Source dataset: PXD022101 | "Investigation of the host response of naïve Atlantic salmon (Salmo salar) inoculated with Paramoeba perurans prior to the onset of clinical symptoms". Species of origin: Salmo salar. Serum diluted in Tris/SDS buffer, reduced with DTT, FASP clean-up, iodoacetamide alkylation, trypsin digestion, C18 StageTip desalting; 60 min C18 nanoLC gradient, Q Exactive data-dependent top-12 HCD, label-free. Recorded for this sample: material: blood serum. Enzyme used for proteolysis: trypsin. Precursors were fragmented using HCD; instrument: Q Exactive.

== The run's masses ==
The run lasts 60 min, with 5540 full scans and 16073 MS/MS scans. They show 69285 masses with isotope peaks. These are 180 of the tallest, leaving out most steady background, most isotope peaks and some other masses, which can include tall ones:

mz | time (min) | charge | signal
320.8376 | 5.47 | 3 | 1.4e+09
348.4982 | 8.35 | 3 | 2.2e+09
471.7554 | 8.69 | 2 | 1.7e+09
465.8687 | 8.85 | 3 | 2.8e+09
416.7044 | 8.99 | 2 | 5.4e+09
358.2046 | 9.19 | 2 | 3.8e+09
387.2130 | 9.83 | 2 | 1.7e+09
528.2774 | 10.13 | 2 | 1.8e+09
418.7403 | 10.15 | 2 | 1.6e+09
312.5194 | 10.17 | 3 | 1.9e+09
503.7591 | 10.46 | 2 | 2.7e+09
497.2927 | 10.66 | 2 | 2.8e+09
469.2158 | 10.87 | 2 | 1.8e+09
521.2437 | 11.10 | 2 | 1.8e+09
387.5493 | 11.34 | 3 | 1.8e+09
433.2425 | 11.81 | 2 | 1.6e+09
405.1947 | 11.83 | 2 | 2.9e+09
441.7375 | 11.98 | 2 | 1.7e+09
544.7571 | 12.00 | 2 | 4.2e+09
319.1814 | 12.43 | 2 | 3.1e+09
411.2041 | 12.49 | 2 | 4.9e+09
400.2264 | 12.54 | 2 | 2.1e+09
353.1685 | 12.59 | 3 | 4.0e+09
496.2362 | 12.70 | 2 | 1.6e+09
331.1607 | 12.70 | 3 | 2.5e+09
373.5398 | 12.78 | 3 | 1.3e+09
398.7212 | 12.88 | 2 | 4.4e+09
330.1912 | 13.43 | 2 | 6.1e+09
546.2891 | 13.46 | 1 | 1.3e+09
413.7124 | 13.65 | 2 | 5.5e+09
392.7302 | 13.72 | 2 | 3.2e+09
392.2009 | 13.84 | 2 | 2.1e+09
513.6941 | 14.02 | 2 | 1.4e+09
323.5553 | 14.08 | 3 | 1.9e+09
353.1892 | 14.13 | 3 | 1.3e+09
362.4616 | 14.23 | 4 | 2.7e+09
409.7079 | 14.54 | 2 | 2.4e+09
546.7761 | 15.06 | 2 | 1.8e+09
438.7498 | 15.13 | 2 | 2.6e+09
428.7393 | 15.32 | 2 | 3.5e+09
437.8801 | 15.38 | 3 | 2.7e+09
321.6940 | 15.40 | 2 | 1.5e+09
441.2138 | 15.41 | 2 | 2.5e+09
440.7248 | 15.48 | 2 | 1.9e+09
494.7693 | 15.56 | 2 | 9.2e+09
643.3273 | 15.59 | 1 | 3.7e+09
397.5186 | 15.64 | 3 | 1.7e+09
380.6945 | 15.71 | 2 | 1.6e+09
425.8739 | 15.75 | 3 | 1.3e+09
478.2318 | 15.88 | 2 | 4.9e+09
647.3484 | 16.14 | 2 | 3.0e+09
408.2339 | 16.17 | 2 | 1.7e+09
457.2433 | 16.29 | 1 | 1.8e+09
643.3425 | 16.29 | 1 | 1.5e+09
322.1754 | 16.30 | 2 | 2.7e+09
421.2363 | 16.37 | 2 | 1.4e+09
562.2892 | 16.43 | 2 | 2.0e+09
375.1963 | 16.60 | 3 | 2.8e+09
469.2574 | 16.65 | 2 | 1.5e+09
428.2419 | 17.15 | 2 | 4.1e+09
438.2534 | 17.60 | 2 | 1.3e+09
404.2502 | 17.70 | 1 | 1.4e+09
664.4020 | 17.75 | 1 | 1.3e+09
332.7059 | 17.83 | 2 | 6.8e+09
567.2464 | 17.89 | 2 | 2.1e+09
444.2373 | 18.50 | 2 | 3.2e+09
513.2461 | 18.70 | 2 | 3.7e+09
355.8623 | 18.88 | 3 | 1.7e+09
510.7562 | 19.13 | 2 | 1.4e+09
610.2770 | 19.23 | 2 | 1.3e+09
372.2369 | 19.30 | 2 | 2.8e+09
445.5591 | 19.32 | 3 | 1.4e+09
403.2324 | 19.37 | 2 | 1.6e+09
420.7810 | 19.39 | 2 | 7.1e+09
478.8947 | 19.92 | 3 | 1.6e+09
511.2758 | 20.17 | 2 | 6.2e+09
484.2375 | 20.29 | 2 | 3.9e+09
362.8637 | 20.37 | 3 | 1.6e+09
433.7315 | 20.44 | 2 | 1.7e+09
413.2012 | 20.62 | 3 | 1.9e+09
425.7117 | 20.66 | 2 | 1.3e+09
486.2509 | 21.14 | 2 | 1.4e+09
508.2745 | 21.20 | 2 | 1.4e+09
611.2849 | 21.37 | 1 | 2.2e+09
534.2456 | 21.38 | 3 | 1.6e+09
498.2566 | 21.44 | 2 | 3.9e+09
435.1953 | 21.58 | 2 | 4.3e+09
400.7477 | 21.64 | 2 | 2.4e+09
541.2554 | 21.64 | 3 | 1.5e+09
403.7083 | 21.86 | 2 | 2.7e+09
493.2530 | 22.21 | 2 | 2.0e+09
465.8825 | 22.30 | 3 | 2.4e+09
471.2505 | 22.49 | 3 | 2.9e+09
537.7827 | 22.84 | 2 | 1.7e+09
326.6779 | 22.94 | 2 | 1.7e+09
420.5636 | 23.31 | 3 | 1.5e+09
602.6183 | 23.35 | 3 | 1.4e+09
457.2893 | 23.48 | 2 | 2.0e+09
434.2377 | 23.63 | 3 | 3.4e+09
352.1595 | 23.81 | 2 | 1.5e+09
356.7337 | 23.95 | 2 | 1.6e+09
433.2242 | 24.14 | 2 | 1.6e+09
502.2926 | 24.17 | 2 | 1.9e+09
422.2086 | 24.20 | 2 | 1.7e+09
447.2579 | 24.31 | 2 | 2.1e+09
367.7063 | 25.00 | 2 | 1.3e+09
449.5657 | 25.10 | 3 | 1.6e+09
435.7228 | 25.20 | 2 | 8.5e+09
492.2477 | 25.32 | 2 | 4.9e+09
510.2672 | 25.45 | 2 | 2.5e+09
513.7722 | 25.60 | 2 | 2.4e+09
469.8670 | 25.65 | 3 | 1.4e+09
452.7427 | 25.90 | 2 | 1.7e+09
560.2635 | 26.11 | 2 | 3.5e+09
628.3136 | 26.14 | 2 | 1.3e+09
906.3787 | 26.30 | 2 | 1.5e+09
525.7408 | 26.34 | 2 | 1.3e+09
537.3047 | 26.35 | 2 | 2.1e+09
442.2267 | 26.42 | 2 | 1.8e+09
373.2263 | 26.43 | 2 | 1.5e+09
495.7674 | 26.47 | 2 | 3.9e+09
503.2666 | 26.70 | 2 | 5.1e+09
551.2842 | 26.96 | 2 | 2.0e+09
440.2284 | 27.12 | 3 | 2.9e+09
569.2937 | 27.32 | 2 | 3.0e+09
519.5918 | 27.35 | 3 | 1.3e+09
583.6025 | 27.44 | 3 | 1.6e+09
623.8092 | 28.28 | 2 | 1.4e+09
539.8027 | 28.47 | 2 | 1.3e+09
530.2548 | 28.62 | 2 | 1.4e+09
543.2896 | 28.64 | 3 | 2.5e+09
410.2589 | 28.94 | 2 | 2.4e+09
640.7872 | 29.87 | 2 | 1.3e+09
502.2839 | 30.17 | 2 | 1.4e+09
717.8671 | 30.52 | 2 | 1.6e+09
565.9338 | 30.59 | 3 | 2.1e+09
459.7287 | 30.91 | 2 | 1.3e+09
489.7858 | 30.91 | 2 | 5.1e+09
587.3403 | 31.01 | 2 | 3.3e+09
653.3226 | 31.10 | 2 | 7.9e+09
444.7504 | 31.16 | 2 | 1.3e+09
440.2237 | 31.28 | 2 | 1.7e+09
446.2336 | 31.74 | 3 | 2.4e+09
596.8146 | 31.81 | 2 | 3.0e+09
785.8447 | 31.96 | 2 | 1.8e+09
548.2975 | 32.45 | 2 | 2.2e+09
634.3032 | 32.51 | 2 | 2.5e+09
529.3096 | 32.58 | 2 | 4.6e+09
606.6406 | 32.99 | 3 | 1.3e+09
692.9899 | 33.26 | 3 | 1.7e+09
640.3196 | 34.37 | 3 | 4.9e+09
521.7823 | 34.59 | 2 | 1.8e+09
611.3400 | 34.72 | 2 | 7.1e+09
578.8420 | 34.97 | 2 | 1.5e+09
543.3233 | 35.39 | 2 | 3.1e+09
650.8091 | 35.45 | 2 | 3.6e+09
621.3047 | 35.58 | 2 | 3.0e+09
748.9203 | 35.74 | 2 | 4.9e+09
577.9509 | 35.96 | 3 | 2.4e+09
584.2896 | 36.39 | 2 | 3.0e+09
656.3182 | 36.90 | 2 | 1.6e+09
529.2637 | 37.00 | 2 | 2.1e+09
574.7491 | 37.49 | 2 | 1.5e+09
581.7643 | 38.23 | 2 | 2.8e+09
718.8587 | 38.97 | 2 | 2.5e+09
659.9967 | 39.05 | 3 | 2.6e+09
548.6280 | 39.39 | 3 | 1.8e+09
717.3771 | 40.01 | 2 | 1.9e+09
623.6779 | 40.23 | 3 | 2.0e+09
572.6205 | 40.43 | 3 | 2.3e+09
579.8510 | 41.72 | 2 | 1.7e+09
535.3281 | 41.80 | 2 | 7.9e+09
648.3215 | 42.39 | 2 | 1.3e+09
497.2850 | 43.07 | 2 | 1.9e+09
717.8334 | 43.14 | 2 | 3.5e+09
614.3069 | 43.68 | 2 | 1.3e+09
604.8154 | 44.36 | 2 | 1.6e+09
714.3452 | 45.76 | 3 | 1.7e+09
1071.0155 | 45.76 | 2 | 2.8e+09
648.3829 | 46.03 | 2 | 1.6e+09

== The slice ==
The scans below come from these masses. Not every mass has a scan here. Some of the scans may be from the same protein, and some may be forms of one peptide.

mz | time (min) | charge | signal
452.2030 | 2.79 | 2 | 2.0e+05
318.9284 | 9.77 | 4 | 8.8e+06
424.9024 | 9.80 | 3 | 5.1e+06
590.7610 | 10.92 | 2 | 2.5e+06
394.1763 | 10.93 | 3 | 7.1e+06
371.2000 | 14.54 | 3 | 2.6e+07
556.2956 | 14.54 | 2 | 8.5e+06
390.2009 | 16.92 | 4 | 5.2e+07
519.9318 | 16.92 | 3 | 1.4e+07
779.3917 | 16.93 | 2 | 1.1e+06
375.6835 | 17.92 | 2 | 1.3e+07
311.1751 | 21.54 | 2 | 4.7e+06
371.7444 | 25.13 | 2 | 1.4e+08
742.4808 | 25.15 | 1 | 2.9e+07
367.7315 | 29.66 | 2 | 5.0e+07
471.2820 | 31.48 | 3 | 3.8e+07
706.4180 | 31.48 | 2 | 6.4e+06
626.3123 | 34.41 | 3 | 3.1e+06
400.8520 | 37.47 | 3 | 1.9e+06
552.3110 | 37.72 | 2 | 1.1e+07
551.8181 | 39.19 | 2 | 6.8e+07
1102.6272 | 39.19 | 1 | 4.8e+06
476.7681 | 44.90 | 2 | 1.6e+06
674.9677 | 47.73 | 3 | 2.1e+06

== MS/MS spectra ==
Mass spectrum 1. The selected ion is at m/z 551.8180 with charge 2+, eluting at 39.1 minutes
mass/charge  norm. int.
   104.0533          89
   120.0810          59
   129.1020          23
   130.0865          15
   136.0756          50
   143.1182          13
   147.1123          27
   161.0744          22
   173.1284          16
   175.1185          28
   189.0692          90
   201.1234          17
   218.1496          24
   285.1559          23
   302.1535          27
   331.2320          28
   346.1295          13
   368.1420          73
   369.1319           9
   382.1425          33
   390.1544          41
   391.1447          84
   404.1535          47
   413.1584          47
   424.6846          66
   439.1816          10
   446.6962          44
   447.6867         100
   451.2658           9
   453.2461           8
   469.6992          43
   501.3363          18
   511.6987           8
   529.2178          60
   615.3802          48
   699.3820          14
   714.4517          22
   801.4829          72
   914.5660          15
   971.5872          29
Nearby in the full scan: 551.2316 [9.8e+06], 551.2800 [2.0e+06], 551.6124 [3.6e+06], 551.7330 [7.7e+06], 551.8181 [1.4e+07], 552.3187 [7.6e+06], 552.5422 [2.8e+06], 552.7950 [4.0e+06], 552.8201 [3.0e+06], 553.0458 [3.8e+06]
Assignment: MGLSVNGLLAK, 0.99
Fragment matches: 104.0533: imm(M) | 129.1020: y1-H2O | 130.0865: y1-NH3 | 147.1123: y1 | 161.0744: a2 | 189.0692: b2 | 201.1234: y2-NH3 | 218.1496: y2 | 285.1559: int NGL | 302.1535: b3 | 331.2320: y3 | 501.3363: y5 | 615.3802: y6 | 714.4517: y7 | 801.4829: y8 | 914.5660: y9 | 971.5872: y10

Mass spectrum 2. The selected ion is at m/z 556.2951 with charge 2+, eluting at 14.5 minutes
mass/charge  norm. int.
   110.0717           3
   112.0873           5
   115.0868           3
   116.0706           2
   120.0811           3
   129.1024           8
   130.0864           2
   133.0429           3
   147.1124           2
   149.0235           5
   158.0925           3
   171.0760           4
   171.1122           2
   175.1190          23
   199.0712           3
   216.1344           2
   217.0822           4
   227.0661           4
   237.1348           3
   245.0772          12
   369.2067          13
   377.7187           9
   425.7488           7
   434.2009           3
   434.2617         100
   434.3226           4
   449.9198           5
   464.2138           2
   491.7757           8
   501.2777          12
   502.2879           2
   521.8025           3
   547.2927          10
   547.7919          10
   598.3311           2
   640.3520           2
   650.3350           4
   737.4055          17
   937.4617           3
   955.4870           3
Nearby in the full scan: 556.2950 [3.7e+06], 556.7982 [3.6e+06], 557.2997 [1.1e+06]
Assignment: EDLPRPTQR, 0.98
Fragment matches: 112.0873: imm(R-NH3) | 158.0925: y1-NH3 | 175.1190: y1 | 217.0822: a2 | 227.0661: b2-H2O | 245.0772: b2 | 369.2067: y6-NH3^2 | 377.7187: y6^2 | 425.7488: y7-NH3^2 | 434.2617: y7^2 | 491.7757: y8^2 | 501.2777: y4 | 547.2927: precursor-H2O^2 | 547.7919: precursor-H2O^2 13C | 640.3520: y5-NH3 | 737.4055: y6-NH3

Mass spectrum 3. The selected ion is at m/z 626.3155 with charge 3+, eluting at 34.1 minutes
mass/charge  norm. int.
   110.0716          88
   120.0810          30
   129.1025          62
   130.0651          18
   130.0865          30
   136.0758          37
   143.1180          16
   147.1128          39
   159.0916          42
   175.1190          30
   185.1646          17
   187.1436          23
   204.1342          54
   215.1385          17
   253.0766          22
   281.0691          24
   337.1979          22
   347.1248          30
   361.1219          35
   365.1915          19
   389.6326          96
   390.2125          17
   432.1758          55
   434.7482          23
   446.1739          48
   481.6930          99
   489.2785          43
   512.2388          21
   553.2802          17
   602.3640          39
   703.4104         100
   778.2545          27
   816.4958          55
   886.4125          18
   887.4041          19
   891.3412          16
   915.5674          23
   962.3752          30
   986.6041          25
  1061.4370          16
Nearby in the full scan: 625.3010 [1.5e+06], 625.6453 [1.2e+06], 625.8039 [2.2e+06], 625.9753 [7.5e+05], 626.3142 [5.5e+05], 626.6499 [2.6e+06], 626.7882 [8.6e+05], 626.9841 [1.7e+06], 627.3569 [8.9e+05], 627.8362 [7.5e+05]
Assignment: C[+39.9949]HTDSHGIAVITINTVR, 0.75
Fragment matches: 110.0716: imm(H) | 175.1190: y1 | 187.1436: int IT-CO | 215.1385: int IT | 253.0766: a2 | 281.0691: b2 | 361.1219: b6^2 | 389.6326: b7^2 | 446.1739: b8^2 | 481.6930: b9^2 | 489.2785: y4 | 602.3640: y5 | 703.4104: y6 | 778.2545: b7 | 816.4958: y7 | 891.3412: b8 | 915.5674: y8 | 962.3752: b9 | 986.6041: y9 | 1061.4370: b10

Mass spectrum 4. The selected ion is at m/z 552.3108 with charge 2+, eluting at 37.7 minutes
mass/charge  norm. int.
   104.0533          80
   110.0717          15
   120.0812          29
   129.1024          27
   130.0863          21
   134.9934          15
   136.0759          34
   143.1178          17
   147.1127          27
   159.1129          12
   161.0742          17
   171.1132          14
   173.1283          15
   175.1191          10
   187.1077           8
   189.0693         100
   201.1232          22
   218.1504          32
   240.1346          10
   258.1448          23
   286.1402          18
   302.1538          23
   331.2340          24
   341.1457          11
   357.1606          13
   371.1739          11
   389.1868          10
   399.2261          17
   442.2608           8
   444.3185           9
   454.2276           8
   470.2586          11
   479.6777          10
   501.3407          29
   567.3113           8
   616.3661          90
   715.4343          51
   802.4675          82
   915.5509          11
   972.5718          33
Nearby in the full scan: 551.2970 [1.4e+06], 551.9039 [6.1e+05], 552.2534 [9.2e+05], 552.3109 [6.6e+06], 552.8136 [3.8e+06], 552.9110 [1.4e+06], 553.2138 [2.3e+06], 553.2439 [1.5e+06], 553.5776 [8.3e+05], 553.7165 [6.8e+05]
Compared with scan 1, this peptide measures about 0.99 Da heavier. The peaks in common include that scan's b2, b3, y1, y2, y3 and y5. Moved by the same mass: that scan's y6 to 616.3661, y7 to 715.4343, y8 to 802.4675, y9 to 915.5509, y10 to 972.5718.
Assignment: MGLSVN[+0.9840]GLLAK, 0.99
Fragment matches: 104.0533: imm(M) | 129.1024: y1-H2O | 130.0863: y1-NH3 | 143.1178: int GL-CO | 147.1127: y1 | 159.1129: int SV-CO | 161.0742: a2 | 171.1132: int GL | 187.1077: int SV | 189.0693: b2 | 201.1232: y2-NH3 | 218.1504: y2 | 240.1346: int GLS-H2O | 258.1448: int GLS | 286.1402: int N[+0.9840]GL | 302.1538: b3 | 331.2340: y3 | 371.1739: b4-H2O | 389.1868: b4 | 399.2261: int N[+0.9840]GLL | 444.3185: y4 | 501.3407: y5 | 616.3661: y6 | 715.4343: y7 | 802.4675: y8 | 915.5509: y9 | 972.5718: y10

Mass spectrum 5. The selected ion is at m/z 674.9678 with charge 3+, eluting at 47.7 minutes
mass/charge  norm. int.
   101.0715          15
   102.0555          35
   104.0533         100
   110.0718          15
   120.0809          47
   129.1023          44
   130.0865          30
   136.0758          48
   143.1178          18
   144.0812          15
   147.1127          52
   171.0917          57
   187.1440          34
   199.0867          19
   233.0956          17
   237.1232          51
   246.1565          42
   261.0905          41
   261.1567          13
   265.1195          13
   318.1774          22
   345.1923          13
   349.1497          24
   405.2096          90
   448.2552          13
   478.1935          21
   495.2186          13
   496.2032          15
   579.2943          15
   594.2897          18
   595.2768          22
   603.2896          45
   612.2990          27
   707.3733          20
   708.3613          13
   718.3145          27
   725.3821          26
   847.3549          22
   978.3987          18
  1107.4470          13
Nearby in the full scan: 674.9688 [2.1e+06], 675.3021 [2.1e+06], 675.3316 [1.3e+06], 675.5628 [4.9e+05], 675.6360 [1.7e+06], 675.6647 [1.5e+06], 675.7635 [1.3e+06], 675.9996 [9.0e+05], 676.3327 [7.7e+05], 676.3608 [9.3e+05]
Assignment: no peptide assigned

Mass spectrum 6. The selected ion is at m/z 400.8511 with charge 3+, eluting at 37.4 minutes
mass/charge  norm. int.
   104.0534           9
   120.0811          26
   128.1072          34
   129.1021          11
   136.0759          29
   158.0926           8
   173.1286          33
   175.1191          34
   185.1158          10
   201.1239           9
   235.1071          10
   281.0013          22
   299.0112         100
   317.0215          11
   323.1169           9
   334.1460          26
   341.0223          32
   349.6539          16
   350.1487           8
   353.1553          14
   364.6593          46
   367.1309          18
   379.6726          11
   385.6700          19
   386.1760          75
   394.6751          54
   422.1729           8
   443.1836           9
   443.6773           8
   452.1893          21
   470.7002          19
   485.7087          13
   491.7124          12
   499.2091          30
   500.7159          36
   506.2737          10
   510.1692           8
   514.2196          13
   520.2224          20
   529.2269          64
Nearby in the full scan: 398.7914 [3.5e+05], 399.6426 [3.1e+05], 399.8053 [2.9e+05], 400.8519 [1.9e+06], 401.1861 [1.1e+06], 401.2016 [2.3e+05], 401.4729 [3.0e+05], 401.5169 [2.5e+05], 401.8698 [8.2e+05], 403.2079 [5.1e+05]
Assignment: VTPDMLPSFR + a calcium ion in place of two protons (+37.947 Da) (site open), 0.40
Fragment matches: 104.0534: imm(M) | 120.0811: imm(F) | 158.0926: y1-NH3 | 173.1286: a2 | 175.1191: y1 | 201.1239: b2 | 334.1460: y8^3 | 443.1836: y7-H2O^2 | 443.6773: y7-NH3^2 | 452.1893: y7^2 | 491.7124: y8-H2O^2 | 500.7159: y8^2 | 506.2737: y4

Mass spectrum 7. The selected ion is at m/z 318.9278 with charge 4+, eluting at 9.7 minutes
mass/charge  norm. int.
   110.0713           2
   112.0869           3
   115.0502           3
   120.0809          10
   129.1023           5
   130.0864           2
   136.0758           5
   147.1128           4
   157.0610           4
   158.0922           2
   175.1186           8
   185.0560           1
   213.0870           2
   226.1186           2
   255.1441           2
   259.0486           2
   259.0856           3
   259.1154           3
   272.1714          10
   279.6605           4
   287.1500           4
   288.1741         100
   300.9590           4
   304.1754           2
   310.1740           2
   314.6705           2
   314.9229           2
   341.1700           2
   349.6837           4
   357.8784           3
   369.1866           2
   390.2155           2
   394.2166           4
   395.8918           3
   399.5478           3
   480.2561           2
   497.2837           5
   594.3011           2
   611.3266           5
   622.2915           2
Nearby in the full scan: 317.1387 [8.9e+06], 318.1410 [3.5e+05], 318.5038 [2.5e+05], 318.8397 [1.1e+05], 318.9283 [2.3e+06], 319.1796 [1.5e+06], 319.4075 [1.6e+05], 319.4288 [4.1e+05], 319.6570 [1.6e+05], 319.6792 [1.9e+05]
Assignment: SNKRPDFRPR, 0.99
Fragment matches: 112.0869: imm(R-NH3) | 120.0809: imm(F) | 158.0922: y1-NH3 | 175.1186: y1 | 185.0560: b2-NH3 | 213.0870: int PD | 255.1441: y2-NH3 | 272.1714: y2 | 279.6605: y4-NH3^2 | 288.1741: y4^2 | 304.1754: int FR | 314.6705: precursor-NH3^4 | 314.9229: precursor-NH3^4 13C | 341.1700: b6-NH3^2 | 349.6837: b6^2 | 357.8784: y8^3 | 369.1866: int RPD | 394.2166: y6^2 | 395.8918: y9^3 | 497.2837: int KRPD

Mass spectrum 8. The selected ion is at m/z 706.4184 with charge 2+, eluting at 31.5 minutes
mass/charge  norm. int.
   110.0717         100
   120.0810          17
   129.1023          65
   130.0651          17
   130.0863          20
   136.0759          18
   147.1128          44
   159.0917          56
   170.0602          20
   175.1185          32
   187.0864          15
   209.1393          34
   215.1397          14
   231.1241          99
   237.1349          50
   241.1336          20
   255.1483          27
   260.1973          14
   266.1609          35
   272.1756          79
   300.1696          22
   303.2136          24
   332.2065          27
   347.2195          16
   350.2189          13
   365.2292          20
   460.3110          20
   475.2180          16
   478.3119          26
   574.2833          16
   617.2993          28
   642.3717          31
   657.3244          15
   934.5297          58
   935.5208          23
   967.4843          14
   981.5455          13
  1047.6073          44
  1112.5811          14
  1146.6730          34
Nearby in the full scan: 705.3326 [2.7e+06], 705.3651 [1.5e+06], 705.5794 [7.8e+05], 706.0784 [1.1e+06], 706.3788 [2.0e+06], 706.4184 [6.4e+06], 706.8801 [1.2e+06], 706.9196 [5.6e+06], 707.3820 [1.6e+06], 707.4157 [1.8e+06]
Assignment: KHVLPTFEVTLK, 0.99
Fragment matches: 110.0717: imm(H) | 120.0810: imm(F) | 129.1023: y1-H2O | 130.0863: y1-NH3 | 147.1128: y1 | 260.1973: y2 | 266.1609: b2 | 347.2195: b3-H2O | 350.2189: int HVL | 365.2292: b3 | 460.3110: y4 | 475.2180: int PTFE | 478.3119: b4 | 574.2833: int PTFEV | 642.3717: y11^2 | 934.5297: y8 | 1047.6073: y9 | 1146.6730: y10

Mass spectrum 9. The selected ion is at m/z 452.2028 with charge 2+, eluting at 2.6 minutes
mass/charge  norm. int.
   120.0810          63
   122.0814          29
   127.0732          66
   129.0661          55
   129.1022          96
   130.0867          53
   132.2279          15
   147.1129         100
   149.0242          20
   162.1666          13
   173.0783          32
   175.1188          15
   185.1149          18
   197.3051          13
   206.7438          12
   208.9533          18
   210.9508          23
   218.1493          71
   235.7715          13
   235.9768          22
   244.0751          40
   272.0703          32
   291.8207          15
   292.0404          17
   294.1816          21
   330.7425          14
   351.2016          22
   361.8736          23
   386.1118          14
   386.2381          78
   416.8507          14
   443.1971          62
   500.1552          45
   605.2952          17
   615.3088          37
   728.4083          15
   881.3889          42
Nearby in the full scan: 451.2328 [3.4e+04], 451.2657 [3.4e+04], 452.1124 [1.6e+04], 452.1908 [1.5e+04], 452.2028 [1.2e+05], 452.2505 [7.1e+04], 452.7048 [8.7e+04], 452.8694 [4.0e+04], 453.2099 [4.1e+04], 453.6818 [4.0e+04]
Assignment: QC[+57.0215]DNPAAK, 0.98
Fragment matches: 129.1022: y1-H2O | 130.0867: y1-NH3 | 147.1129: y1 | 218.1493: y2 | 272.0703: b2-NH3 | 386.1118: b3-H2O | 386.2381: y4 | 443.1971: precursor-H2O^2 | 500.1552: b4-H2O | 615.3088: y6

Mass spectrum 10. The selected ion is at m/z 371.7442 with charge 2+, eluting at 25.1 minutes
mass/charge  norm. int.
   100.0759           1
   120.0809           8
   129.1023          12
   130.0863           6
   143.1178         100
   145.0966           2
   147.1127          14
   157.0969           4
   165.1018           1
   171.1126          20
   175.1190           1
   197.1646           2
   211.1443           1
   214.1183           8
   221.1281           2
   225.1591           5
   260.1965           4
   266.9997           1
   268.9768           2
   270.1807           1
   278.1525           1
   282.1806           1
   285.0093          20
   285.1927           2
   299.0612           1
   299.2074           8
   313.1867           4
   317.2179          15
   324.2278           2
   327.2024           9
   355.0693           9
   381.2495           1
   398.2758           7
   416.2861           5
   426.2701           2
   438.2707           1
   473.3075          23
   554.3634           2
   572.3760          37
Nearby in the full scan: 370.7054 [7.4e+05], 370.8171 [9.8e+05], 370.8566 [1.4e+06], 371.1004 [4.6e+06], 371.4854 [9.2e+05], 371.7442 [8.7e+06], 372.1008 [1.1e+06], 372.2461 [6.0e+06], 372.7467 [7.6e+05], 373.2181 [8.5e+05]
Assignment: GIVGVGLK, 0.99
Fragment matches: 129.1023: y1-H2O | 130.0863: y1-NH3 | 143.1178: a2 | 147.1127: y1 | 157.0969: int VG | 171.1126: b2 | 214.1183: int GVG | 260.1965: y2 | 270.1807: b3 | 299.2074: y3-H2O | 313.1867: int VGVG | 317.2179: y3 | 327.2024: b4 | 398.2758: y4-H2O | 416.2861: y4 | 426.2701: b5 | 473.3075: y5 | 572.3760: y6

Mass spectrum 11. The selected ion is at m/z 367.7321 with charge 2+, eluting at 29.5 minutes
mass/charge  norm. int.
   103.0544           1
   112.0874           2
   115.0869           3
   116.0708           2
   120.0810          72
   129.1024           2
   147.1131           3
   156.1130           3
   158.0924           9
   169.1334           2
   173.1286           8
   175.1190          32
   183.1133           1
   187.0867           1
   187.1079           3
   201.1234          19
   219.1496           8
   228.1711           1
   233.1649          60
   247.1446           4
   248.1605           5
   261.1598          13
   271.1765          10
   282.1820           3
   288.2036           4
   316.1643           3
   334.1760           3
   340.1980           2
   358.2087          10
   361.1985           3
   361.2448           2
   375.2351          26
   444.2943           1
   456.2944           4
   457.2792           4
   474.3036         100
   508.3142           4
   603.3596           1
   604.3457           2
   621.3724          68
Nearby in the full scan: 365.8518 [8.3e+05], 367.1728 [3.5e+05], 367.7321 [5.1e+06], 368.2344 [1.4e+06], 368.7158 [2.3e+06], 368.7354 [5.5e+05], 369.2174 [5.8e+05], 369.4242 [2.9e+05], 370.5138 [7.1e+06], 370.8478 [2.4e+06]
Assignment: LFGAAKK, 0.50
Fragment matches: 120.0810: imm(F) | 129.1024: y1-H2O | 147.1131: y1 | 233.1649: a2 | 261.1598: b2 | 271.1765: int AAK | 457.2792: y5-NH3 | 474.3036: y5 | 604.3457: y6-NH3 | 621.3724: y6

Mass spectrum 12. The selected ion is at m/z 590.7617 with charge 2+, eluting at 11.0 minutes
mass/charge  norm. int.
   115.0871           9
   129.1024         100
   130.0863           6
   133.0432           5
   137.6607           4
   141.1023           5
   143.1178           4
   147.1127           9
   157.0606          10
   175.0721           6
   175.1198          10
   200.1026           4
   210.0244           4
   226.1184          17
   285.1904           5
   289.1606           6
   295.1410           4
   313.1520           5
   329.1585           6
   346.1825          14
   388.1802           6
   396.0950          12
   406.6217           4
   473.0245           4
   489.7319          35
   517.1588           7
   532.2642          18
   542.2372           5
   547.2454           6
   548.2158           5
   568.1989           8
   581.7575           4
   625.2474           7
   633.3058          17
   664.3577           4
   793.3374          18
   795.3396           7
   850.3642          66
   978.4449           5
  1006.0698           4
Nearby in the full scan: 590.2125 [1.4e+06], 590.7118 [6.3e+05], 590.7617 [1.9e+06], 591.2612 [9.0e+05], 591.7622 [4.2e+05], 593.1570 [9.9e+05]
Assignment: SDKGC[+57.0215]TWGGGR, 0.99
Fragment matches: 133.0432: imm(C(cam)) | 175.0721: a2 | 175.1198: y1 | 289.1606: y3 | 313.1520: b3-H2O | 329.1585: y4-NH3 | 346.1825: y4 | 388.1802: b4 | 489.7319: y9^2 | 532.2642: y5 | 547.2454: y10^2 | 548.2158: b5 | 581.7575: precursor-H2O^2 | 633.3058: y6 | 793.3374: y7 | 850.3642: y8 | 978.4449: y9

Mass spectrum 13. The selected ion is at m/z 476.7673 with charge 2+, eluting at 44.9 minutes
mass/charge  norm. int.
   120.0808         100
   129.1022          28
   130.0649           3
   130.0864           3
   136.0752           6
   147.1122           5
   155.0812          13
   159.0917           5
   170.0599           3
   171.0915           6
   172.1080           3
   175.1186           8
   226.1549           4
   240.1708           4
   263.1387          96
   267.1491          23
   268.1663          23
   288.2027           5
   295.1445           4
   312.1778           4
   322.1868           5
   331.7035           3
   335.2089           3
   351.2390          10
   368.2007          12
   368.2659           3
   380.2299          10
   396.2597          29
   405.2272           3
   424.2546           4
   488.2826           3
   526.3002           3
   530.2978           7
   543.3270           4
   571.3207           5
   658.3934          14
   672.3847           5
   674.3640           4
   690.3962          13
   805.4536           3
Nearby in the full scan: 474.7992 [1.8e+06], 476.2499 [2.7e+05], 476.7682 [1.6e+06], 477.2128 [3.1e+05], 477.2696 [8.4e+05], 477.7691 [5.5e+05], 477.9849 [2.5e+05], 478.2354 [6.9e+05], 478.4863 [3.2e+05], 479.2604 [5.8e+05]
Assignment: FFKPGLPF, 0.98
Fragment matches: 120.0808: imm(F) | 155.0812: int PG | 226.1549: int KP | 263.1387: y2 | 267.1491: a2 | 268.1663: int PGL | 295.1445: b2 | 396.2597: int KPGL | 405.2272: b3-H2O | 530.2978: y5 | 658.3934: y6 | 672.3847: b6-H2O | 690.3962: b6 | 805.4536: y7

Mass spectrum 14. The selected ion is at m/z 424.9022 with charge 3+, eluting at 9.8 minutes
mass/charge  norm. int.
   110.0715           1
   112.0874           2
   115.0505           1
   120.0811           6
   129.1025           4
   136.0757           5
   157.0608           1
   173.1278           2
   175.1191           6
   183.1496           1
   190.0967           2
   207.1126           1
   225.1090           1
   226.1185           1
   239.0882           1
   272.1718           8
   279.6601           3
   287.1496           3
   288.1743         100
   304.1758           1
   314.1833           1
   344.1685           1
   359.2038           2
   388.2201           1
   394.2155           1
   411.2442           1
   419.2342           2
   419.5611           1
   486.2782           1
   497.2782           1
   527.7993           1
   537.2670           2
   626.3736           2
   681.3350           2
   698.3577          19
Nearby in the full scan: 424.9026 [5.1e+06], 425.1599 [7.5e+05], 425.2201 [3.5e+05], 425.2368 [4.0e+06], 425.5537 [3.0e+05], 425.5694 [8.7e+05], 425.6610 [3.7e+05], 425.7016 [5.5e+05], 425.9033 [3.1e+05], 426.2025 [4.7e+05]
Same neutral mass as scan 7, at another charge and at about the same time. Recurring here: scan 7's y1, y2, y4^2 and y6^2.
Assignment: SNKRPDFRPR, 0.90
Fragment matches: 112.0874: imm(R-NH3) | 120.0811: imm(F) | 175.1191: y1 | 272.1718: y2 | 279.6601: y4-NH3^2 | 288.1743: y4^2 | 304.1758: int FR | 394.2155: y6^2 | 411.2442: y3-NH3 | 486.2782: b4 | 527.7993: y8-NH3^2 | 681.3350: b6-NH3 | 698.3577: b6

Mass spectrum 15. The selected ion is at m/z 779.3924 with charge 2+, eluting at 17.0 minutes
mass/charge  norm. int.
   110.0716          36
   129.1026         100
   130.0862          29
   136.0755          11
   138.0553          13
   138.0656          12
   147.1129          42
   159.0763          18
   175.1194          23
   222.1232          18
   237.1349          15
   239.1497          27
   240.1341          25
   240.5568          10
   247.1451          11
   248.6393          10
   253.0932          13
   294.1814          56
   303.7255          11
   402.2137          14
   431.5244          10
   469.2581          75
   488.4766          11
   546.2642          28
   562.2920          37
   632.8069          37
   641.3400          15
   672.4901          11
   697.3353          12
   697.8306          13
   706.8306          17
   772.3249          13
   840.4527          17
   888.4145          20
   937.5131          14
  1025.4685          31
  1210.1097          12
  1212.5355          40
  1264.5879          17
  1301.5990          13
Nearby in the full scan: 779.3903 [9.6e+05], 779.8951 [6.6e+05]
Assignment: KQYLHVQDHDFK, 0.90
Fragment matches: 110.0716: imm(H) | 129.1026: y1-H2O | 130.0862: y1-NH3 | 136.0755: imm(Y) | 147.1129: y1 | 237.1349: int HV | 239.1497: b2-H2O | 240.1341: b2-NH3 | 253.0932: int DH | 294.1814: y2 | 402.2137: b3-H2O | 546.2642: y4 | 632.8069: b10^2 | 697.3353: b11-H2O^2 | 697.8306: b11-NH3^2 | 706.8306: y11-NH3^2 | 772.3249: y6-NH3 | 888.4145: y7 | 1025.4685: y8 | 1264.5879: b10 | 1301.5990: y10

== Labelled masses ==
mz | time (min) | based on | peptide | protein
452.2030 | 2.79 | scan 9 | QC[+57.0215]DNPAAK | Properdin (A0A1S3LII4)
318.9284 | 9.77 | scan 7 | SNKRPDFRPR | Complement C3 (A0A1S3LZ12)
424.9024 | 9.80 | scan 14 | SNKRPDFRPR | Complement C3 (A0A1S3LZ12)
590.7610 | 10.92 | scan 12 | SDKGC[+57.0215]TWGGGR | Complement C3 (A0A1S3LZ12)
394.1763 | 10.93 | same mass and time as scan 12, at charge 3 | SDKGC[+57.0215]TWGGGR | Complement C3 (A0A1S3LZ12)
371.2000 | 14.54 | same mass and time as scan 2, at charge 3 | EDLPRPTQR | Properdin (A0A1S3LII4)
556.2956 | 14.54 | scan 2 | EDLPRPTQR | Properdin (A0A1S3LII4)
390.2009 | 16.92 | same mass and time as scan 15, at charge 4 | KQYLHVQDHDFK | Complement C3 (A0A1S3LZ12)
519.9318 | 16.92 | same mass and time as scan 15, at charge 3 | KQYLHVQDHDFK | Complement C3 (A0A1S3LZ12)
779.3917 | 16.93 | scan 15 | KQYLHVQDHDFK | Complement C3 (A0A1S3LZ12)
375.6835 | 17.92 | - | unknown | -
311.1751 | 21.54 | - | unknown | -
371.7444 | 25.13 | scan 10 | GIVGVGLK | Complement C3 (A0A1S3LZ12)
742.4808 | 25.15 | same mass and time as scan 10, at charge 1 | GIVGVGLK | Complement C3 (A0A1S3LZ12)
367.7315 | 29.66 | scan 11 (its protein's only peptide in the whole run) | LFGAAKK (only a guess) | Zinc finger CCHC domain-containing protein 7-like (A0ABM3E8B4), if the peptide is right (rests on one peptide)
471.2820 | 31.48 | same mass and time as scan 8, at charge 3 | KHVLPTFEVTLK | Complement C3 (A0A1S3LZ12)
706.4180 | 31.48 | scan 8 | KHVLPTFEVTLK | Complement C3 (A0A1S3LZ12)
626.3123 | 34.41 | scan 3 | C[+39.9949]HTDSHGIAVITINTVR (uncertain) | Complement C3 (A0A1S3LZ12), if the peptide is right
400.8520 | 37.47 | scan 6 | VTPDMLPSFR with a calcium ion in place of two protons (+37.947 Da) (unlocalised) (only a guess) | Complement C3 (A0A1S3LZ12), if the peptide is right
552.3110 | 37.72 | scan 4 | MGLSVN[+0.9840]GLLAK | Complement C3 (A0A1S3LZ12)
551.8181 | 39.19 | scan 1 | MGLSVNGLLAK | Complement C3 (A0A1S3LZ12)
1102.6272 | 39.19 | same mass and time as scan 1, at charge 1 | MGLSVNGLLAK | Complement C3 (A0A1S3LZ12)
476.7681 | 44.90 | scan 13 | FFKPGLPF | Complement C3 (A0A1S3LZ12)
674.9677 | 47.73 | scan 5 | unknown | -

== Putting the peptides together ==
- Scans 1, 4, 7, 8, 10, 12, 13, 14 and 15: 7 peptides of Complement C3 (LOC106569365, A0A1S3LZ12). These scans cover residues 154-161, 173-183, 219-230, 233-244, 357-364, 559-568 and 613-623 of its 1642 residues. Scans 3 and 6 may belong here too.
- Scans 2 and 9: 2 peptides of Properdin (LOC106566833, A0A1S3LII4). These scans cover residues 203-211 and 275-282 of its 447 residues.